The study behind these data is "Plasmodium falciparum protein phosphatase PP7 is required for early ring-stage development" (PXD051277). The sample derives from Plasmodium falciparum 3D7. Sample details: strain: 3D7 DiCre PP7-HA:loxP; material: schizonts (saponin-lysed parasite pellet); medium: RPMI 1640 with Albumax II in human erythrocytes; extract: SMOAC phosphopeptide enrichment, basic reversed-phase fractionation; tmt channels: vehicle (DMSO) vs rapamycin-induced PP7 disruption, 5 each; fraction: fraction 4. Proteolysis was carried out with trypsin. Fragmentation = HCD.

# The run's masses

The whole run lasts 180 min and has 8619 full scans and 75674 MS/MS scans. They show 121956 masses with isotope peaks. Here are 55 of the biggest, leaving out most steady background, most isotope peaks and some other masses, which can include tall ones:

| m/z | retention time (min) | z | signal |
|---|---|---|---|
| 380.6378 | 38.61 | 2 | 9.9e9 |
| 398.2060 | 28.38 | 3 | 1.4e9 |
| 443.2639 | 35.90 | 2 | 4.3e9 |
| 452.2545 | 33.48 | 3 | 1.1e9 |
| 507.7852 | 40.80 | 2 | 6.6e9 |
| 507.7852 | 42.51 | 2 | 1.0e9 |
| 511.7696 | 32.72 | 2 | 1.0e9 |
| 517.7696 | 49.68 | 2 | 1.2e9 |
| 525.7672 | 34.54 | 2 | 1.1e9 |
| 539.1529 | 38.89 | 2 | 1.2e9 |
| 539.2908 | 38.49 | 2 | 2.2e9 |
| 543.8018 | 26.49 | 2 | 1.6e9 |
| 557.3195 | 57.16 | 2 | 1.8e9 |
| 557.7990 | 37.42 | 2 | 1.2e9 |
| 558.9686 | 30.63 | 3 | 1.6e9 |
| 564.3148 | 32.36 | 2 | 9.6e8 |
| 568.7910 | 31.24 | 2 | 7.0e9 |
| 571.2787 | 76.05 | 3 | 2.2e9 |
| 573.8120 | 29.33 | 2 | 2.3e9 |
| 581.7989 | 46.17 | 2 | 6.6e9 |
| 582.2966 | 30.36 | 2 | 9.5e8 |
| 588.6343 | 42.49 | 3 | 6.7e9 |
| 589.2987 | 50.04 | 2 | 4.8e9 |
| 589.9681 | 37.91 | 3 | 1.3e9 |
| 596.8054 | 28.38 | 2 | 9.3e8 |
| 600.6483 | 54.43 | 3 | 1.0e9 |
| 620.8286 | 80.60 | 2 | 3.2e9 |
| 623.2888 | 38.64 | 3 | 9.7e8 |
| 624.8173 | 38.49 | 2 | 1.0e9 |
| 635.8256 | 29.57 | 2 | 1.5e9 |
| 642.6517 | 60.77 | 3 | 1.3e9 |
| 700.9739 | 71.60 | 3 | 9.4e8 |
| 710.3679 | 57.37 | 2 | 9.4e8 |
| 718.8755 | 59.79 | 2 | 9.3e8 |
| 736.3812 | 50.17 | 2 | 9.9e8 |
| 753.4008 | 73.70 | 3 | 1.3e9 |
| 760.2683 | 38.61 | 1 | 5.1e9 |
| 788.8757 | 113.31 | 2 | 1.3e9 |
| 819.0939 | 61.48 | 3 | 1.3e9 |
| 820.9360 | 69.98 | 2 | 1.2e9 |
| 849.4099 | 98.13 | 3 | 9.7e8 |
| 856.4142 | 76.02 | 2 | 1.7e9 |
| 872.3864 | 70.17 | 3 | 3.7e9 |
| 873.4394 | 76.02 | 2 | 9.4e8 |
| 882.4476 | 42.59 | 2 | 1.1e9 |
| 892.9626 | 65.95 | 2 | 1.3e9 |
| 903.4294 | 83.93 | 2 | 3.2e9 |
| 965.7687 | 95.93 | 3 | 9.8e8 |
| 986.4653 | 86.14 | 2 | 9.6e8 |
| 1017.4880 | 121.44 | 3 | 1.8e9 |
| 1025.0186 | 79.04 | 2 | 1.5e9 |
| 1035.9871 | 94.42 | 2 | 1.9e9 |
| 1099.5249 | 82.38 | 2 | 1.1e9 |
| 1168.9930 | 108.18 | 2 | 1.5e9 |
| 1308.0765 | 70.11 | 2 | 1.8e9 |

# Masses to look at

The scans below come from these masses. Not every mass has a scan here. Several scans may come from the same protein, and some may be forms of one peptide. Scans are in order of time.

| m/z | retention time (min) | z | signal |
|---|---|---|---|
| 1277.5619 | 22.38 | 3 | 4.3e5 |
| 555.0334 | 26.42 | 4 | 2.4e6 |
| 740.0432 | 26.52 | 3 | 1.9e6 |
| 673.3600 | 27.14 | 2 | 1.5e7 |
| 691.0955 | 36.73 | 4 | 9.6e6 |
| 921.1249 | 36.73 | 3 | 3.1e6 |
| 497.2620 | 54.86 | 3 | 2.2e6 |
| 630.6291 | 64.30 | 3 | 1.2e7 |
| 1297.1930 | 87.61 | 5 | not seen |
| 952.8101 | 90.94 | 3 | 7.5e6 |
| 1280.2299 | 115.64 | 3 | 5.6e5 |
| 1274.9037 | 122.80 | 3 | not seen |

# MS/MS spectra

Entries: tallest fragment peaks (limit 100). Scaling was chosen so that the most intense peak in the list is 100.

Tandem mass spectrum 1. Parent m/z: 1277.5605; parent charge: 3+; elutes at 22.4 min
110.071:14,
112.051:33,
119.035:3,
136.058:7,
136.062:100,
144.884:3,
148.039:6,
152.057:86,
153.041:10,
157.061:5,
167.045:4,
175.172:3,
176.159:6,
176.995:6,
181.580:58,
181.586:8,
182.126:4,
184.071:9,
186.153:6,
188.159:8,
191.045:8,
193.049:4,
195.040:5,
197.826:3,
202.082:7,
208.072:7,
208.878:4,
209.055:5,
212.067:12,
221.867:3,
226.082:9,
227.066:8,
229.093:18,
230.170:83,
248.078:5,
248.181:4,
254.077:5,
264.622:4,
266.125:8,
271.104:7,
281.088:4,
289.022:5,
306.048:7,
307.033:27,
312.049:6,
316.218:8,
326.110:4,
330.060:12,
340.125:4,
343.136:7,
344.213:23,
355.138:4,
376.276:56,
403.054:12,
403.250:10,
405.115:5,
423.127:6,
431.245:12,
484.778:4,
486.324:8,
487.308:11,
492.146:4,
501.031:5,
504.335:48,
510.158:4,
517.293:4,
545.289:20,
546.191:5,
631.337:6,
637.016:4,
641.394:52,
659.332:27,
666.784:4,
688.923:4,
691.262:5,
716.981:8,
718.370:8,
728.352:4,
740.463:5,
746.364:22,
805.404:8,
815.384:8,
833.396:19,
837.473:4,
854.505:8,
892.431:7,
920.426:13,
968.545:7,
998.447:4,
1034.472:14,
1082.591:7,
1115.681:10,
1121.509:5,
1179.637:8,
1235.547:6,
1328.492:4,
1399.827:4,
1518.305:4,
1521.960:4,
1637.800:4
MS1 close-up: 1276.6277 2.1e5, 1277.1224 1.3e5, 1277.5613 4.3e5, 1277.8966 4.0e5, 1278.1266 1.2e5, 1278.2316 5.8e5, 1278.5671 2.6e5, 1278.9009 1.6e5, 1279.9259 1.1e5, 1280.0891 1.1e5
Matched peaks:
mz,ion
110.071,immonium H
230.170,cleaved tag
316.218,a1
343.136,NNN internal
344.213,b1
376.276,y1
403.250,a2
431.245,b2
484.778,y6^2+
486.324,y2-H2O
487.308,y2-NH3
504.335,y2
517.293,a3
545.289,b3
631.337,a4
641.394,y3
659.332,b4
718.370,a5
728.352,b5-H2O
740.463,y4
746.364,b5
805.404,a6
815.384,b6-H2O
833.396,b6
837.473,y5-NH3
854.505,y5
892.431,a7
920.426,b7
968.545,y6
1034.472,b8
1082.591,y7
1121.509,b9
1235.547,b10
Proposed peptide: [TMT6plex]-NSNNSSSNSNNNNINS[Phospho]SSSSSNNNNNNVHQK[TMT6plex] - 20%; [TMT6plex]-NSNNSSSNSNNNNINSSSSSS[Phospho]NNNNNNVHQK[TMT6plex] - 15%; [TMT6plex]-NSNNSSSNSNNNNINSS[Phospho]SSSSNNNNNNVHQK[TMT6plex] - 15%; [TMT6plex]-NSNNSSSNSNNNNINSSS[Phospho]SSSNNNNNNVHQK[TMT6plex] - 15%; other - 35%
Localization is not certain.
From: Zinc finger protein, putative (PF3D7_0906600, Q8I383), if the peptide is right

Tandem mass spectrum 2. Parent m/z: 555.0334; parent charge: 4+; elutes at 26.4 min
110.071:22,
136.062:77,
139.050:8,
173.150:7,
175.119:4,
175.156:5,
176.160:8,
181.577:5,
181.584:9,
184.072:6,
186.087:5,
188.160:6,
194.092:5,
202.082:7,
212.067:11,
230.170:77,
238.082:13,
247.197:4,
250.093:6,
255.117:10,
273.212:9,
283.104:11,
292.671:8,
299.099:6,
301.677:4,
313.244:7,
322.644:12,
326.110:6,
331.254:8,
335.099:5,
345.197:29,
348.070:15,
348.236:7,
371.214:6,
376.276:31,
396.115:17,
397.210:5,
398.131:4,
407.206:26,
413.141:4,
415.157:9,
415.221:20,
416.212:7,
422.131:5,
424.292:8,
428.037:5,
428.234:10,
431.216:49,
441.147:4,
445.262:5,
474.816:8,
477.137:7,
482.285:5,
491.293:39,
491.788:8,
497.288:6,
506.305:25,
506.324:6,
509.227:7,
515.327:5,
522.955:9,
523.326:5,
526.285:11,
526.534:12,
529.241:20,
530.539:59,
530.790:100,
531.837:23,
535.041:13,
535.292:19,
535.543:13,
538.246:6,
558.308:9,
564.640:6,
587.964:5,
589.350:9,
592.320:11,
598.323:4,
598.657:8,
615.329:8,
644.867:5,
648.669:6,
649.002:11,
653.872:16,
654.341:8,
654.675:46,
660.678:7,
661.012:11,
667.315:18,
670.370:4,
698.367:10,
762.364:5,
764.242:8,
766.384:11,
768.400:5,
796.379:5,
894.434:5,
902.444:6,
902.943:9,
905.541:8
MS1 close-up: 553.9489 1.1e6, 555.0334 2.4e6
Matched peaks:
mz,ion
230.170,cleaved tag
292.671,b3-H3PO4^2+
345.197,b1
376.276,y1
407.206,b5-H3PO4^2+
424.292,y3^2+
428.234,b2-H3PO4
474.816,y4^2+
523.326,y5-NH3^2+
529.241,b7-H3PO4^2+
530.539,prec-H3PO4^4+
530.790,prec-H3PO4^4+ 13C
531.837,y5^2+
564.640,y10^3+
589.350,y6^2+
644.867,y7-H2O^2+
653.872,y7^2+
768.400,y9^2+
Proposed peptide: [TMT6plex]-DT[Phospho]RNDEDNTNK[TMT6plex]K[TMT6plex] - 99%
From: Alpha/beta-hydrolase, putative (PF3D7_1328500, A0A5K1K859)

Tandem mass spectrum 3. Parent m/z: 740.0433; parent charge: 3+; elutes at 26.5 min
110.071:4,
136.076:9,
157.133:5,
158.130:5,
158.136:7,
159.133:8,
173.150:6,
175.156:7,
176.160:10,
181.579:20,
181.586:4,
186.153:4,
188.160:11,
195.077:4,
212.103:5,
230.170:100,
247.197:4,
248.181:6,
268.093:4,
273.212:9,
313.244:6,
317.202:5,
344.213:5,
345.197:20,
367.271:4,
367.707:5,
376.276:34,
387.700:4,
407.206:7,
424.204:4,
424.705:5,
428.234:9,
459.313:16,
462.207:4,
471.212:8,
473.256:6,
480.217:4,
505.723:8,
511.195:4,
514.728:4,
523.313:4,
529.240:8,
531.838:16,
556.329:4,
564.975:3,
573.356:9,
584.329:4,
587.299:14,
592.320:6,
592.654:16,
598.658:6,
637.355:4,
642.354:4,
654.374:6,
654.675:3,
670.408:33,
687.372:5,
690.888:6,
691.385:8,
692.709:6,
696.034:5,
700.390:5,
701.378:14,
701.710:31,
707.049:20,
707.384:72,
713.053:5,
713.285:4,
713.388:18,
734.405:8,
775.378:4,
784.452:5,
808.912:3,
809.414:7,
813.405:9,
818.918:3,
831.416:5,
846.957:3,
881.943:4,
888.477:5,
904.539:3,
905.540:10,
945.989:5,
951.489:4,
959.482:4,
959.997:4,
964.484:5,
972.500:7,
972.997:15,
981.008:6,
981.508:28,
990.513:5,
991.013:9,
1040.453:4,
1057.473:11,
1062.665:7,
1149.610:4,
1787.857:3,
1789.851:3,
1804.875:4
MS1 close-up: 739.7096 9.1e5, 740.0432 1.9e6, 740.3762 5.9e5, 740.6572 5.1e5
Matched peaks:
mz,ion
230.170,cleaved tag
317.202,a1
345.197,b1
367.271,y2^2+
376.276,y1
407.206,b5-H3PO4^2+
428.234,b2-H3PO4
529.240,b7-H3PO4^2+
531.838,y5^2+
707.049,prec-H3PO4^3+
707.384,prec-H3PO4^3+ 13C
813.405,b5-H3PO4
1057.473,b7-H3PO4
1062.665,y5
Proposed peptide: [TMT6plex]-DT[Phospho]RNDEDNTNK[TMT6plex]K[TMT6plex] picked at isotope +1 - 99%
From: Alpha/beta-hydrolase, putative (PF3D7_1328500, A0A5K1K859)

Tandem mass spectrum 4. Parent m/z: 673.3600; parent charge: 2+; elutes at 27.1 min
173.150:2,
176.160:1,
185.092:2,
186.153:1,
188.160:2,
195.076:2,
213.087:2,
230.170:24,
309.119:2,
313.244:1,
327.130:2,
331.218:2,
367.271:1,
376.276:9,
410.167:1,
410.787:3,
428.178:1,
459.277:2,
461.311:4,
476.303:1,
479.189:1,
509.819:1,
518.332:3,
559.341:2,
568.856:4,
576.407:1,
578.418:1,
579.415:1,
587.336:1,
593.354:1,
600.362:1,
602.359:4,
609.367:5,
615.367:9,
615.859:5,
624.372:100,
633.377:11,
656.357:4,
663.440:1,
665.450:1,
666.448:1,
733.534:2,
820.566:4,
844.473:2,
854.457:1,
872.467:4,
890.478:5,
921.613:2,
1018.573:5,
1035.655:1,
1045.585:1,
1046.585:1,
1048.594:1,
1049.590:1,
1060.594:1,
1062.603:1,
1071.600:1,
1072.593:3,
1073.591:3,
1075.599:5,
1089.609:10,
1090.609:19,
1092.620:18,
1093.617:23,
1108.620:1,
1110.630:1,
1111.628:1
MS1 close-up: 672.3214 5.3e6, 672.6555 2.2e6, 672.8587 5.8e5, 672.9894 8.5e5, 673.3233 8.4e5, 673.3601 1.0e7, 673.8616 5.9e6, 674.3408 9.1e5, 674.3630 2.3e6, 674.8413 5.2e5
Matched peaks:
mz,ion
213.087,b2-H3PO4
230.170,cleaved tag
327.130,b3-H3PO4
376.276,y1
428.178,b4-H3PO4
461.311,y4^2+
509.819,y5-NH3^2+
518.332,y5^2+
568.856,y6^2+
624.372,prec-H3PO4^2+
733.534,y2
820.566,y3
872.467,b6-H3PO4
921.613,y4
1035.655,y5
Proposed peptide: [Acetyl]-S[Phospho]TNTSK[TMT6plex]K[TMT6plex] - 95%; [Acetyl]-ST[Phospho]NTSK[TMT6plex]K[TMT6plex] - 5%
Localization is not certain.
From: Zinc finger protein, putative (PF3D7_0906600, Q8I383)

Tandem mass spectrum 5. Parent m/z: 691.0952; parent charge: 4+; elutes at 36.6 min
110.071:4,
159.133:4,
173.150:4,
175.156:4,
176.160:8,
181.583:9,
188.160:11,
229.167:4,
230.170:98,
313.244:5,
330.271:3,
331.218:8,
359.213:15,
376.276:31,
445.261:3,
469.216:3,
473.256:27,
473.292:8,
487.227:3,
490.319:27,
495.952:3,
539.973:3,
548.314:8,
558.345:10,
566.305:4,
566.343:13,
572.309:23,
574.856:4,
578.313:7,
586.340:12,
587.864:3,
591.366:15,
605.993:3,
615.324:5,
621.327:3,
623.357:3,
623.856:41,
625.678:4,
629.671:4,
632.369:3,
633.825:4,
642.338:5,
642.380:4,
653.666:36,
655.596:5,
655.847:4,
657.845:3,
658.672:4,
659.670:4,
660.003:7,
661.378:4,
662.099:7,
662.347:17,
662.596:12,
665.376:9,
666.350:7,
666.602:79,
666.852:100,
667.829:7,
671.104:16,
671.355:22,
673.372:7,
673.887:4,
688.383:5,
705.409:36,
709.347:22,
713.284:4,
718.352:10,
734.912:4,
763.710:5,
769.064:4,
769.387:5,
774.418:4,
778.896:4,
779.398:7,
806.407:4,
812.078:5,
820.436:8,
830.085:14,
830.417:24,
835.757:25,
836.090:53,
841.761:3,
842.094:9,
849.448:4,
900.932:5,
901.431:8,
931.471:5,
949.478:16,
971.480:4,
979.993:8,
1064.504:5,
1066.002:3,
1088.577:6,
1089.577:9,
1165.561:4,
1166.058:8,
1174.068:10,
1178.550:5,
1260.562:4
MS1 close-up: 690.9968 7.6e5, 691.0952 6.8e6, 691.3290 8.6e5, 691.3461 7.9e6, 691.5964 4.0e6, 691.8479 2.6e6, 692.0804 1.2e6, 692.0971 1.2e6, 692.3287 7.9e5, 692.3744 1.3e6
Matched peaks:
mz,ion
230.170,cleaved tag
331.218,a1
359.213,b1
376.276,y1
445.261,a2
473.256,b2
473.292,y2-NH3
490.319,y2
558.345,a3
566.343,b6^2+
586.340,b3
591.366,y3
623.856,b7^2+
665.376,b8-H3PO4^2+
666.602,prec-H3PO4^4+
666.852,prec-H3PO4^4+ 13C
667.829,y9^2+
673.372,b4
688.383,y4-NH3
705.409,y4
709.347,y10-H3PO4^2+
763.710,y15^3+
774.418,b5
820.436,y5
931.471,y6-H2O
949.478,y6
979.993,b13-H3PO4^2+
1064.504,y7
1178.550,y8
Proposed peptide: [TMT6plex]-ENISTK[TMT6plex]DT[Phospho]RNDEDNTNK[TMT6plex] - 99%
From: Alpha/beta-hydrolase, putative (PF3D7_1328500, A0A5K1K859)

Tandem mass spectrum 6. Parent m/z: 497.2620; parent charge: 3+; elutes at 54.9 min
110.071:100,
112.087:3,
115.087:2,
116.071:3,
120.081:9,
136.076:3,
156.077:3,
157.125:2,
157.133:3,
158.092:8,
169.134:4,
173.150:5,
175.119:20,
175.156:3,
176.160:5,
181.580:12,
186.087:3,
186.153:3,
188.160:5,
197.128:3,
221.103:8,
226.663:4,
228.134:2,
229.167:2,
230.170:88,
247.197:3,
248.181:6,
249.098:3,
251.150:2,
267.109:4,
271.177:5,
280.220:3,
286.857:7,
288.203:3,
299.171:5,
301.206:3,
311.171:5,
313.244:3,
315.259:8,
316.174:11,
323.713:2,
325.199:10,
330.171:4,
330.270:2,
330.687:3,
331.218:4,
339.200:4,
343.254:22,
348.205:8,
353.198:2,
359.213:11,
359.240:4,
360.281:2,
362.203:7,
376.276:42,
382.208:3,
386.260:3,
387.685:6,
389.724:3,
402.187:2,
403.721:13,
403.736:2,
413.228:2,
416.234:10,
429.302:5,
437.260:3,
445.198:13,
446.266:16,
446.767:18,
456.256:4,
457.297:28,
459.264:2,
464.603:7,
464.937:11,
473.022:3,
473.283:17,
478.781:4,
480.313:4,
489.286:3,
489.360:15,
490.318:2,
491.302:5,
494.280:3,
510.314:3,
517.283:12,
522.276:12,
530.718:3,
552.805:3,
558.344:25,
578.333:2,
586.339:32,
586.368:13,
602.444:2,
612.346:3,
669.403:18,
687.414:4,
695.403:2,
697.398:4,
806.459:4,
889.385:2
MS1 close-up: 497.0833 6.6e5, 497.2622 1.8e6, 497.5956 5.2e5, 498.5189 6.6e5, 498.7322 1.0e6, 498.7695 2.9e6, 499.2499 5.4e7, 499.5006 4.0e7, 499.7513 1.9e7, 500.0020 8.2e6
Matched peaks:
mz,ion
110.071,immonium H
112.087,immonium R-NH3
158.092,y1-NH3
175.119,y1
186.087,NA internal
228.134,IN internal
230.170,cleaved tag
249.098,EH-H2O internal
267.109,EH internal
271.177,y2-NH3
288.203,y2
299.171,INA internal
315.259,a1
343.254,b1
353.198,b4-H2O^2+
359.240,y3
362.203,b4^2+
403.721,b5-H3PO4^2+
403.736,y7-H3PO4^2+
429.302,a2
456.256,y4-NH3
457.297,b2
464.603,prec-H3PO4^3+
464.937,prec-H3PO4^3+ 13C
473.283,y4
517.283,b7-H3PO4^2+
552.805,b8-H3PO4^2+
558.344,a3
586.339,b3
586.368,y5
669.403,y6-H3PO4
806.459,y7-H3PO4
Proposed peptide: [TMT6plex]-LNEHT[Phospho]INALR - 99%
From: Cytoadherence linked asexual protein 9 (PF3D7_0935800, Q8I2G2)

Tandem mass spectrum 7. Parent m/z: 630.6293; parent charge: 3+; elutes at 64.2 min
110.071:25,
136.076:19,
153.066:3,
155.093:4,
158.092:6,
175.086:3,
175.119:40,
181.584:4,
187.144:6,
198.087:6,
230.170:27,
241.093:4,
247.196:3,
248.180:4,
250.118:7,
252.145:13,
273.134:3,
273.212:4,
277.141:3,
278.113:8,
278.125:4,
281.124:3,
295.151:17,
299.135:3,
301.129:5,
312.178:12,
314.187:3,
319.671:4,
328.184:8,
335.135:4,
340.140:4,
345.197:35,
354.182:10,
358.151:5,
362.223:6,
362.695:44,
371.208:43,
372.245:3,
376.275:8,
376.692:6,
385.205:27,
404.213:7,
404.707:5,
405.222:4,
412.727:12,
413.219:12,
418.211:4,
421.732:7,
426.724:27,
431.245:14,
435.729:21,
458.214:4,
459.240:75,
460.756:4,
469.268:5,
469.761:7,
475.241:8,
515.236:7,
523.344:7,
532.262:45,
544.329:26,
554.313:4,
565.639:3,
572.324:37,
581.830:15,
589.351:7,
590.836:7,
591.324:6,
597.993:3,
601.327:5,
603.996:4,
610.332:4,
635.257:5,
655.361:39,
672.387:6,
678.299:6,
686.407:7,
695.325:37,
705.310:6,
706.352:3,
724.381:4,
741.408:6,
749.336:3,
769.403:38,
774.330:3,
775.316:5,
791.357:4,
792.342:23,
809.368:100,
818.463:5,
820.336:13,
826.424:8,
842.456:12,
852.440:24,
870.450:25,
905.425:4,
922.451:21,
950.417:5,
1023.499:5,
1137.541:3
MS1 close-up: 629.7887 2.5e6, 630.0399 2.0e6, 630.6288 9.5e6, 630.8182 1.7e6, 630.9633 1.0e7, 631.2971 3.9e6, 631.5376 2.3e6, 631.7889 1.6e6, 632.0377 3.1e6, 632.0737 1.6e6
Matched peaks:
mz,ion
110.071,immonium H
136.076,immonium Y
158.092,y1-NH3
175.119,y1
230.170,cleaved tag
250.118,NY-CO internal
273.134,YH-CO internal
278.113,NY internal
295.151,y2-NH3
301.129,YH internal
312.178,y2
335.135,NYG internal
345.197,b1
358.151,GYH internal
431.245,a2
458.214,y3-NH3
459.240,b2
475.241,y3
515.236,y4-NH3
532.262,y4
544.329,a3
554.313,b3-H2O
572.324,b3
655.361,b4-H3PO4
678.299,y5-NH3
695.325,y5
769.403,b5-H3PO4
792.342,y6-NH3
809.368,y6
870.450,b6-H3PO4
905.425,y7-NH3
922.451,y7
950.417,b6-H2O
1023.499,y8
1137.541,y9
Proposed peptide: [TMT6plex]-DNLT[Phospho]NTINYGYHR - 99%
From: Alpha/beta-hydrolase, putative (PF3D7_1328500, A0A5K1K859)

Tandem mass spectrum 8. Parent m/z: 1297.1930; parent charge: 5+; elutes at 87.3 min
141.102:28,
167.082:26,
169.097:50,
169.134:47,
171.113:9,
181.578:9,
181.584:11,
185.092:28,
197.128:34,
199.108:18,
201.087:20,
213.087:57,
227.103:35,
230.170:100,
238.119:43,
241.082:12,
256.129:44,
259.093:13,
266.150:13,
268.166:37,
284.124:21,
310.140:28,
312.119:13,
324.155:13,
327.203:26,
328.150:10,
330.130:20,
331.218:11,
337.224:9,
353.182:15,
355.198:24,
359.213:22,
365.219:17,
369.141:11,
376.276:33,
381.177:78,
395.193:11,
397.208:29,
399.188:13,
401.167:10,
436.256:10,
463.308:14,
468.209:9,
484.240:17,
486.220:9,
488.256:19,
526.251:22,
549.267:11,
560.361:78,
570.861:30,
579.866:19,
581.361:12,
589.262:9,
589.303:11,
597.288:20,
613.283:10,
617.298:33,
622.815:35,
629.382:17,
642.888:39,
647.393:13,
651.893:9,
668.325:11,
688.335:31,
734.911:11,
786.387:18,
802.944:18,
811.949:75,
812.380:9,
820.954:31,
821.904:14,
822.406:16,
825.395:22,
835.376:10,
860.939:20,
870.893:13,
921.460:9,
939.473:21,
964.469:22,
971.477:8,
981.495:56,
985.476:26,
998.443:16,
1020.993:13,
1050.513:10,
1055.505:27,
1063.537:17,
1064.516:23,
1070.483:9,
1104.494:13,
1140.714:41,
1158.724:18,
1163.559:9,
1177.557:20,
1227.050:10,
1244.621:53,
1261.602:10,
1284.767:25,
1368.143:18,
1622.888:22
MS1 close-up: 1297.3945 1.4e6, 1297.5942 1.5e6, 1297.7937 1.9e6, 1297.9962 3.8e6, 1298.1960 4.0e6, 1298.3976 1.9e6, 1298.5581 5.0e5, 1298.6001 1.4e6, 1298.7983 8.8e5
Matched peaks: nothing assigned
Proposed peptide: no confident match

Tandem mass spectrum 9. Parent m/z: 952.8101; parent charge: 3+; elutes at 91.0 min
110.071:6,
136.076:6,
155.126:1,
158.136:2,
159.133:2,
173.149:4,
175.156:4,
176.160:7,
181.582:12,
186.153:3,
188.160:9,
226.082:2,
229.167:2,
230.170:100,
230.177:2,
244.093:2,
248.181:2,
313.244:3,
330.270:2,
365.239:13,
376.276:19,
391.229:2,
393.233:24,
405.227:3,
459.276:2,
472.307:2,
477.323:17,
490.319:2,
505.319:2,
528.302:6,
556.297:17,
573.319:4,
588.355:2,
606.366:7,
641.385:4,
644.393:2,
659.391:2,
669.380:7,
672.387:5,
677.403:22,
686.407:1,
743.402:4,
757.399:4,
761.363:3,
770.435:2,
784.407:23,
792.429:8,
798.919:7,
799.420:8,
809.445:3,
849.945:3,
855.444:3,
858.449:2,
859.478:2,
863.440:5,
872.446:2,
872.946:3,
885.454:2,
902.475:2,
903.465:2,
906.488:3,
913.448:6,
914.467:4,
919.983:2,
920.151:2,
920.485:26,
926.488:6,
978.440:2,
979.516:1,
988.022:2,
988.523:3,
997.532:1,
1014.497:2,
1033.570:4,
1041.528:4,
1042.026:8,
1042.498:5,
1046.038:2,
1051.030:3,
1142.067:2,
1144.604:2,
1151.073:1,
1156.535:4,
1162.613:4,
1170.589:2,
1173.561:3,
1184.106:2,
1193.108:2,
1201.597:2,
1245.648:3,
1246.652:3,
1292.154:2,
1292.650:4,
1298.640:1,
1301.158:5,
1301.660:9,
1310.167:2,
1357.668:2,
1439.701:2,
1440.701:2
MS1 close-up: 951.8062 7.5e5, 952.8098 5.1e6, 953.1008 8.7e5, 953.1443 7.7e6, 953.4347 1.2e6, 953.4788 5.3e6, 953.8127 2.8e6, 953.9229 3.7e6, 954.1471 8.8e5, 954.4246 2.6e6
Matched peaks:
mz,ion
136.076,immonium Y
226.082,EN-H2O internal
230.170,cleaved tag
244.093,EN internal
365.239,a1
376.276,y1
393.233,b1
472.307,NK[TMT6plex] internal
477.323,y2
528.302,a2
556.297,b2
588.355,y3-H2O
606.366,y3
641.385,a3
659.391,y4-H2O
669.380,b3
677.403,y4
757.399,b8^2+
784.407,b4
792.429,y5
798.919,b9-H3PO4^2+
799.420,b9-H3PO4^2+ 13C
863.440,b10-H3PO4^2+
885.454,a5
902.475,y6-H2O
903.465,y6-NH3
913.448,b5
919.983,b11-H3PO4^2+
920.151,prec-H3PO4^3+
920.485,y6
988.022,y13-H3PO4^2+
988.523,y13-H3PO4^2+ 13C
1014.497,a6
1033.570,y7
1041.528,b13-H3PO4^2+
1042.026,b13-H3PO4^2+ 13C
1042.498,b6
1142.067,y15-H2O^2+
1144.604,y8-H2O
1151.073,y15^2+
1156.535,b7
1162.613,y8
1245.648,y9-H3PO4
1246.652,y9-H3PO4 13C
Proposed peptide: [TMT6plex]-YYLDEENK[TMT6plex]T[Phospho]EIQDAETK[TMT6plex] - 99%
From: Alpha/beta-hydrolase, putative (PF3D7_1328500, A0A5K1K859)

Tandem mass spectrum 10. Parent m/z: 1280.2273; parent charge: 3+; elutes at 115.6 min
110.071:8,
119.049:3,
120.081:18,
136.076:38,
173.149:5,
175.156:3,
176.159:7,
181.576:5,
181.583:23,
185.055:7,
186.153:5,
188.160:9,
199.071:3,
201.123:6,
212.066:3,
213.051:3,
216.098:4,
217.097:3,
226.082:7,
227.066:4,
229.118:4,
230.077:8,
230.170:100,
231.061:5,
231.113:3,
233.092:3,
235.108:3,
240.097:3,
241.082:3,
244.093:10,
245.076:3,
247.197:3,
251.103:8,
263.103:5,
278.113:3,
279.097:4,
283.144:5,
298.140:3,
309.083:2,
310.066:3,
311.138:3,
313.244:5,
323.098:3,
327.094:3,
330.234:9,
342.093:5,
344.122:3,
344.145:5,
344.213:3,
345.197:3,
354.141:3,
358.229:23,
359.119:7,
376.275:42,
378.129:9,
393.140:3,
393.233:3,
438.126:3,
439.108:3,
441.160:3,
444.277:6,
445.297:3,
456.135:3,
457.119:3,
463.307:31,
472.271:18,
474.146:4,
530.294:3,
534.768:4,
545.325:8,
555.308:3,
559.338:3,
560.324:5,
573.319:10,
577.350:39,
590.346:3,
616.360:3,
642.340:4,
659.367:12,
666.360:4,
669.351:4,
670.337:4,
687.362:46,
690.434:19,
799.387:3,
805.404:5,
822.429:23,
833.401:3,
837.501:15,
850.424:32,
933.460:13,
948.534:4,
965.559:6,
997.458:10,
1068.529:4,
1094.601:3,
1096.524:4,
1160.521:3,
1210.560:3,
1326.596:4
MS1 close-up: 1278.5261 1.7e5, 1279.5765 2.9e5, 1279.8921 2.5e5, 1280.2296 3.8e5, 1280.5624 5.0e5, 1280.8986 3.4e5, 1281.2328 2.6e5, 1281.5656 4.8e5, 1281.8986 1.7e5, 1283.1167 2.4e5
Matched peaks:
mz,ion
120.081,immonium F
136.076,immonium Y
201.123,DL-CO internal
216.098,NT internal
226.082,NE-H2O internal
227.066,ED-H2O internal
229.118,DL internal
230.077,ND internal
230.170,cleaved tag
231.061,DD internal
235.108,FD-CO internal
244.093,NE internal
245.076,ED internal
251.103,DY-CO internal
263.103,FD internal
278.113,NY internal
279.097,DY internal
283.144,YF-CO internal
311.138,YF internal
330.234,a1
344.122,NDN internal
344.145,DDL internal
358.229,b1
359.119,DNE internal
376.275,y1
378.129,FDD internal
393.140,YND internal
444.277,a2
445.297,y2-H2O
463.307,y2
472.271,b2
474.146,DNED internal
545.325,a3
555.308,b3-H2O
559.338,y3-H2O
560.324,y3-NH3
573.319,b3
577.350,y3
659.367,a4
669.351,b4-H2O
670.337,b4-NH3
687.362,b4
690.434,y4
822.429,a5
833.401,b5-NH3
837.501,y5
850.424,b5
933.460,b6-CH4SO
948.534,y6-NH3
965.559,y6
997.458,b6
1094.601,y7
1096.524,b7-CH4SO
1160.521,b7
1210.560,b8-CH4SO
Proposed peptide: [TMT6plex]-QNTNYM[Oxidation]YNDNEDYFDDLDDNEQFLNSK[TMT6plex] - 99%
From: Cytoadherence linked asexual protein 9 (PF3D7_0935800, Q8I2G2)

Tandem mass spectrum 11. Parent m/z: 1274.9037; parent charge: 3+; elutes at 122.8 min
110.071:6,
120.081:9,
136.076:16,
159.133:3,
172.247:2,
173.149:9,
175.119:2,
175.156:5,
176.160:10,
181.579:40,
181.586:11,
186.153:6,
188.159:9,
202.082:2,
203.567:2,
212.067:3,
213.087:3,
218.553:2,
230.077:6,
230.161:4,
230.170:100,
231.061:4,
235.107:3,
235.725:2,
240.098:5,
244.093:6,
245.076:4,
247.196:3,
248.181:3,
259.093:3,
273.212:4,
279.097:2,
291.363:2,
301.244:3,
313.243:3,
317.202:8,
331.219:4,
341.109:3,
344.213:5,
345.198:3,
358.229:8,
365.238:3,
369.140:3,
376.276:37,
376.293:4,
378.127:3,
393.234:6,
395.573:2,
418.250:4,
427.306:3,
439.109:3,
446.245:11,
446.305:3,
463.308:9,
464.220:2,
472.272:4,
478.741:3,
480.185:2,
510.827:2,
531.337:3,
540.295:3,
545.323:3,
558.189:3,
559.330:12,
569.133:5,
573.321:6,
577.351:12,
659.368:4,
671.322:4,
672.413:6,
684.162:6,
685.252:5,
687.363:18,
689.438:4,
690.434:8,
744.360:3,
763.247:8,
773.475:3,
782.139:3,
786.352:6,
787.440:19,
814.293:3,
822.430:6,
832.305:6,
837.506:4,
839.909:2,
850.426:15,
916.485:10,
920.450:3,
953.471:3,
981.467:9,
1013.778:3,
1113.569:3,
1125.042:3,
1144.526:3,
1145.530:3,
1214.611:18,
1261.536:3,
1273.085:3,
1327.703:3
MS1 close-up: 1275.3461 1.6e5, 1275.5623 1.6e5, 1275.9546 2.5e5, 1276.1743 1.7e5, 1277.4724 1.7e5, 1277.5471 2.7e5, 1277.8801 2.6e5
Compared with scan 10, this peptide measures about 15.97 Da lighter. The peaks in common include scan 10's b3, b4, b5, y1, y2, y3, y4 and y5. Shifted by that mass: that scan's b6 to 981.467, b7 to 1144.526.
Matched peaks:
mz,ion
120.081,immonium F
136.076,immonium Y
230.170,cleaved tag
358.229,b1
376.276,y1
378.127,FDD internal
463.308,y2
472.272,b2
545.323,a3
573.321,b3
577.351,y3
659.368,a4
687.363,b4
690.434,y4
822.430,a5
837.506,y5
850.426,b5
953.471,a6
981.467,b6
1144.526,b7
1145.530,b7 13C
Proposed peptide: [TMT6plex]-QNTNYMYNDNEDYFDDLDDNEQFLNSK[TMT6plex] - 90%
From: Cytoadherence linked asexual protein 9 (PF3D7_0935800, Q8I2G2)

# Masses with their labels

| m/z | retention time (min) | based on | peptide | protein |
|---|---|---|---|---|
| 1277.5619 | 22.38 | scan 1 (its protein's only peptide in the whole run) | [TMT6plex]-NSNNSSSNSNNNNINS[Phospho]SSSSSNNNNNNVHQK[TMT6plex] (only a guess) | Zinc finger protein, putative (Q8I383), if the peptide is right (rests on one peptide) |
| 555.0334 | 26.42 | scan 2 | [TMT6plex]-DT[Phospho]RNDEDNTNK[TMT6plex]K[TMT6plex] | Alpha/beta-hydrolase, putative (A0A5K1K859) |
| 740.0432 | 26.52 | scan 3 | [TMT6plex]-DT[Phospho]RNDEDNTNK[TMT6plex]K[TMT6plex] picked at isotope +1 | Alpha/beta-hydrolase, putative (A0A5K1K859) |
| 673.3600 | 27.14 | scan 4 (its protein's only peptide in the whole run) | [Acetyl]-S[Phospho]TNTSK[TMT6plex]K[TMT6plex] (site uncertain) | Zinc finger protein, putative (Q8I383) (rests on one peptide) |
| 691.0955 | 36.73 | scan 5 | [TMT6plex]-ENISTK[TMT6plex]DT[Phospho]RNDEDNTNK[TMT6plex] | Alpha/beta-hydrolase, putative (A0A5K1K859) |
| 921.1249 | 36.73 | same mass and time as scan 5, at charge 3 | [TMT6plex]-ENISTK[TMT6plex]DT[Phospho]RNDEDNTNK[TMT6plex] | Alpha/beta-hydrolase, putative (A0A5K1K859) |
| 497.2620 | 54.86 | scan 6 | [TMT6plex]-LNEHT[Phospho]INALR | Cytoadherence linked asexual protein 9 (Q8I2G2) |
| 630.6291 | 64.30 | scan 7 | [TMT6plex]-DNLT[Phospho]NTINYGYHR | Alpha/beta-hydrolase, putative (A0A5K1K859) |
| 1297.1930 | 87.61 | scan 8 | unknown | - |
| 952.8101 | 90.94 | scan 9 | [TMT6plex]-YYLDEENK[TMT6plex]T[Phospho]EIQDAETK[TMT6plex] | Alpha/beta-hydrolase, putative (A0A5K1K859) |
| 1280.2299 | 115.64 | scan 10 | [TMT6plex]-QNTNYM[Oxidation]YNDNEDYFDDLDDNEQFLNSK[TMT6plex] | Cytoadherence linked asexual protein 9 (Q8I2G2) |
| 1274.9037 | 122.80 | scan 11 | [TMT6plex]-QNTNYMYNDNEDYFDDLDDNEQFLNSK[TMT6plex] | Cytoadherence linked asexual protein 9 (Q8I2G2) |

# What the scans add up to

- Scans 2, 3, 5, 7 and 9: 4 peptides of Alpha/beta-hydrolase, putative (PF3D7_1328500, A0A5K1K859). These scans cover residues 8-25, 42-58 and 211-223 of its 1004 residues.
- Scans 6, 10 and 11: 2 peptides of Cytoadherence linked asexual protein 9 (PF3D7_0935800, Q8I2G2). These scans cover residues 177-186 and 1286-1312 of its 1340 residues.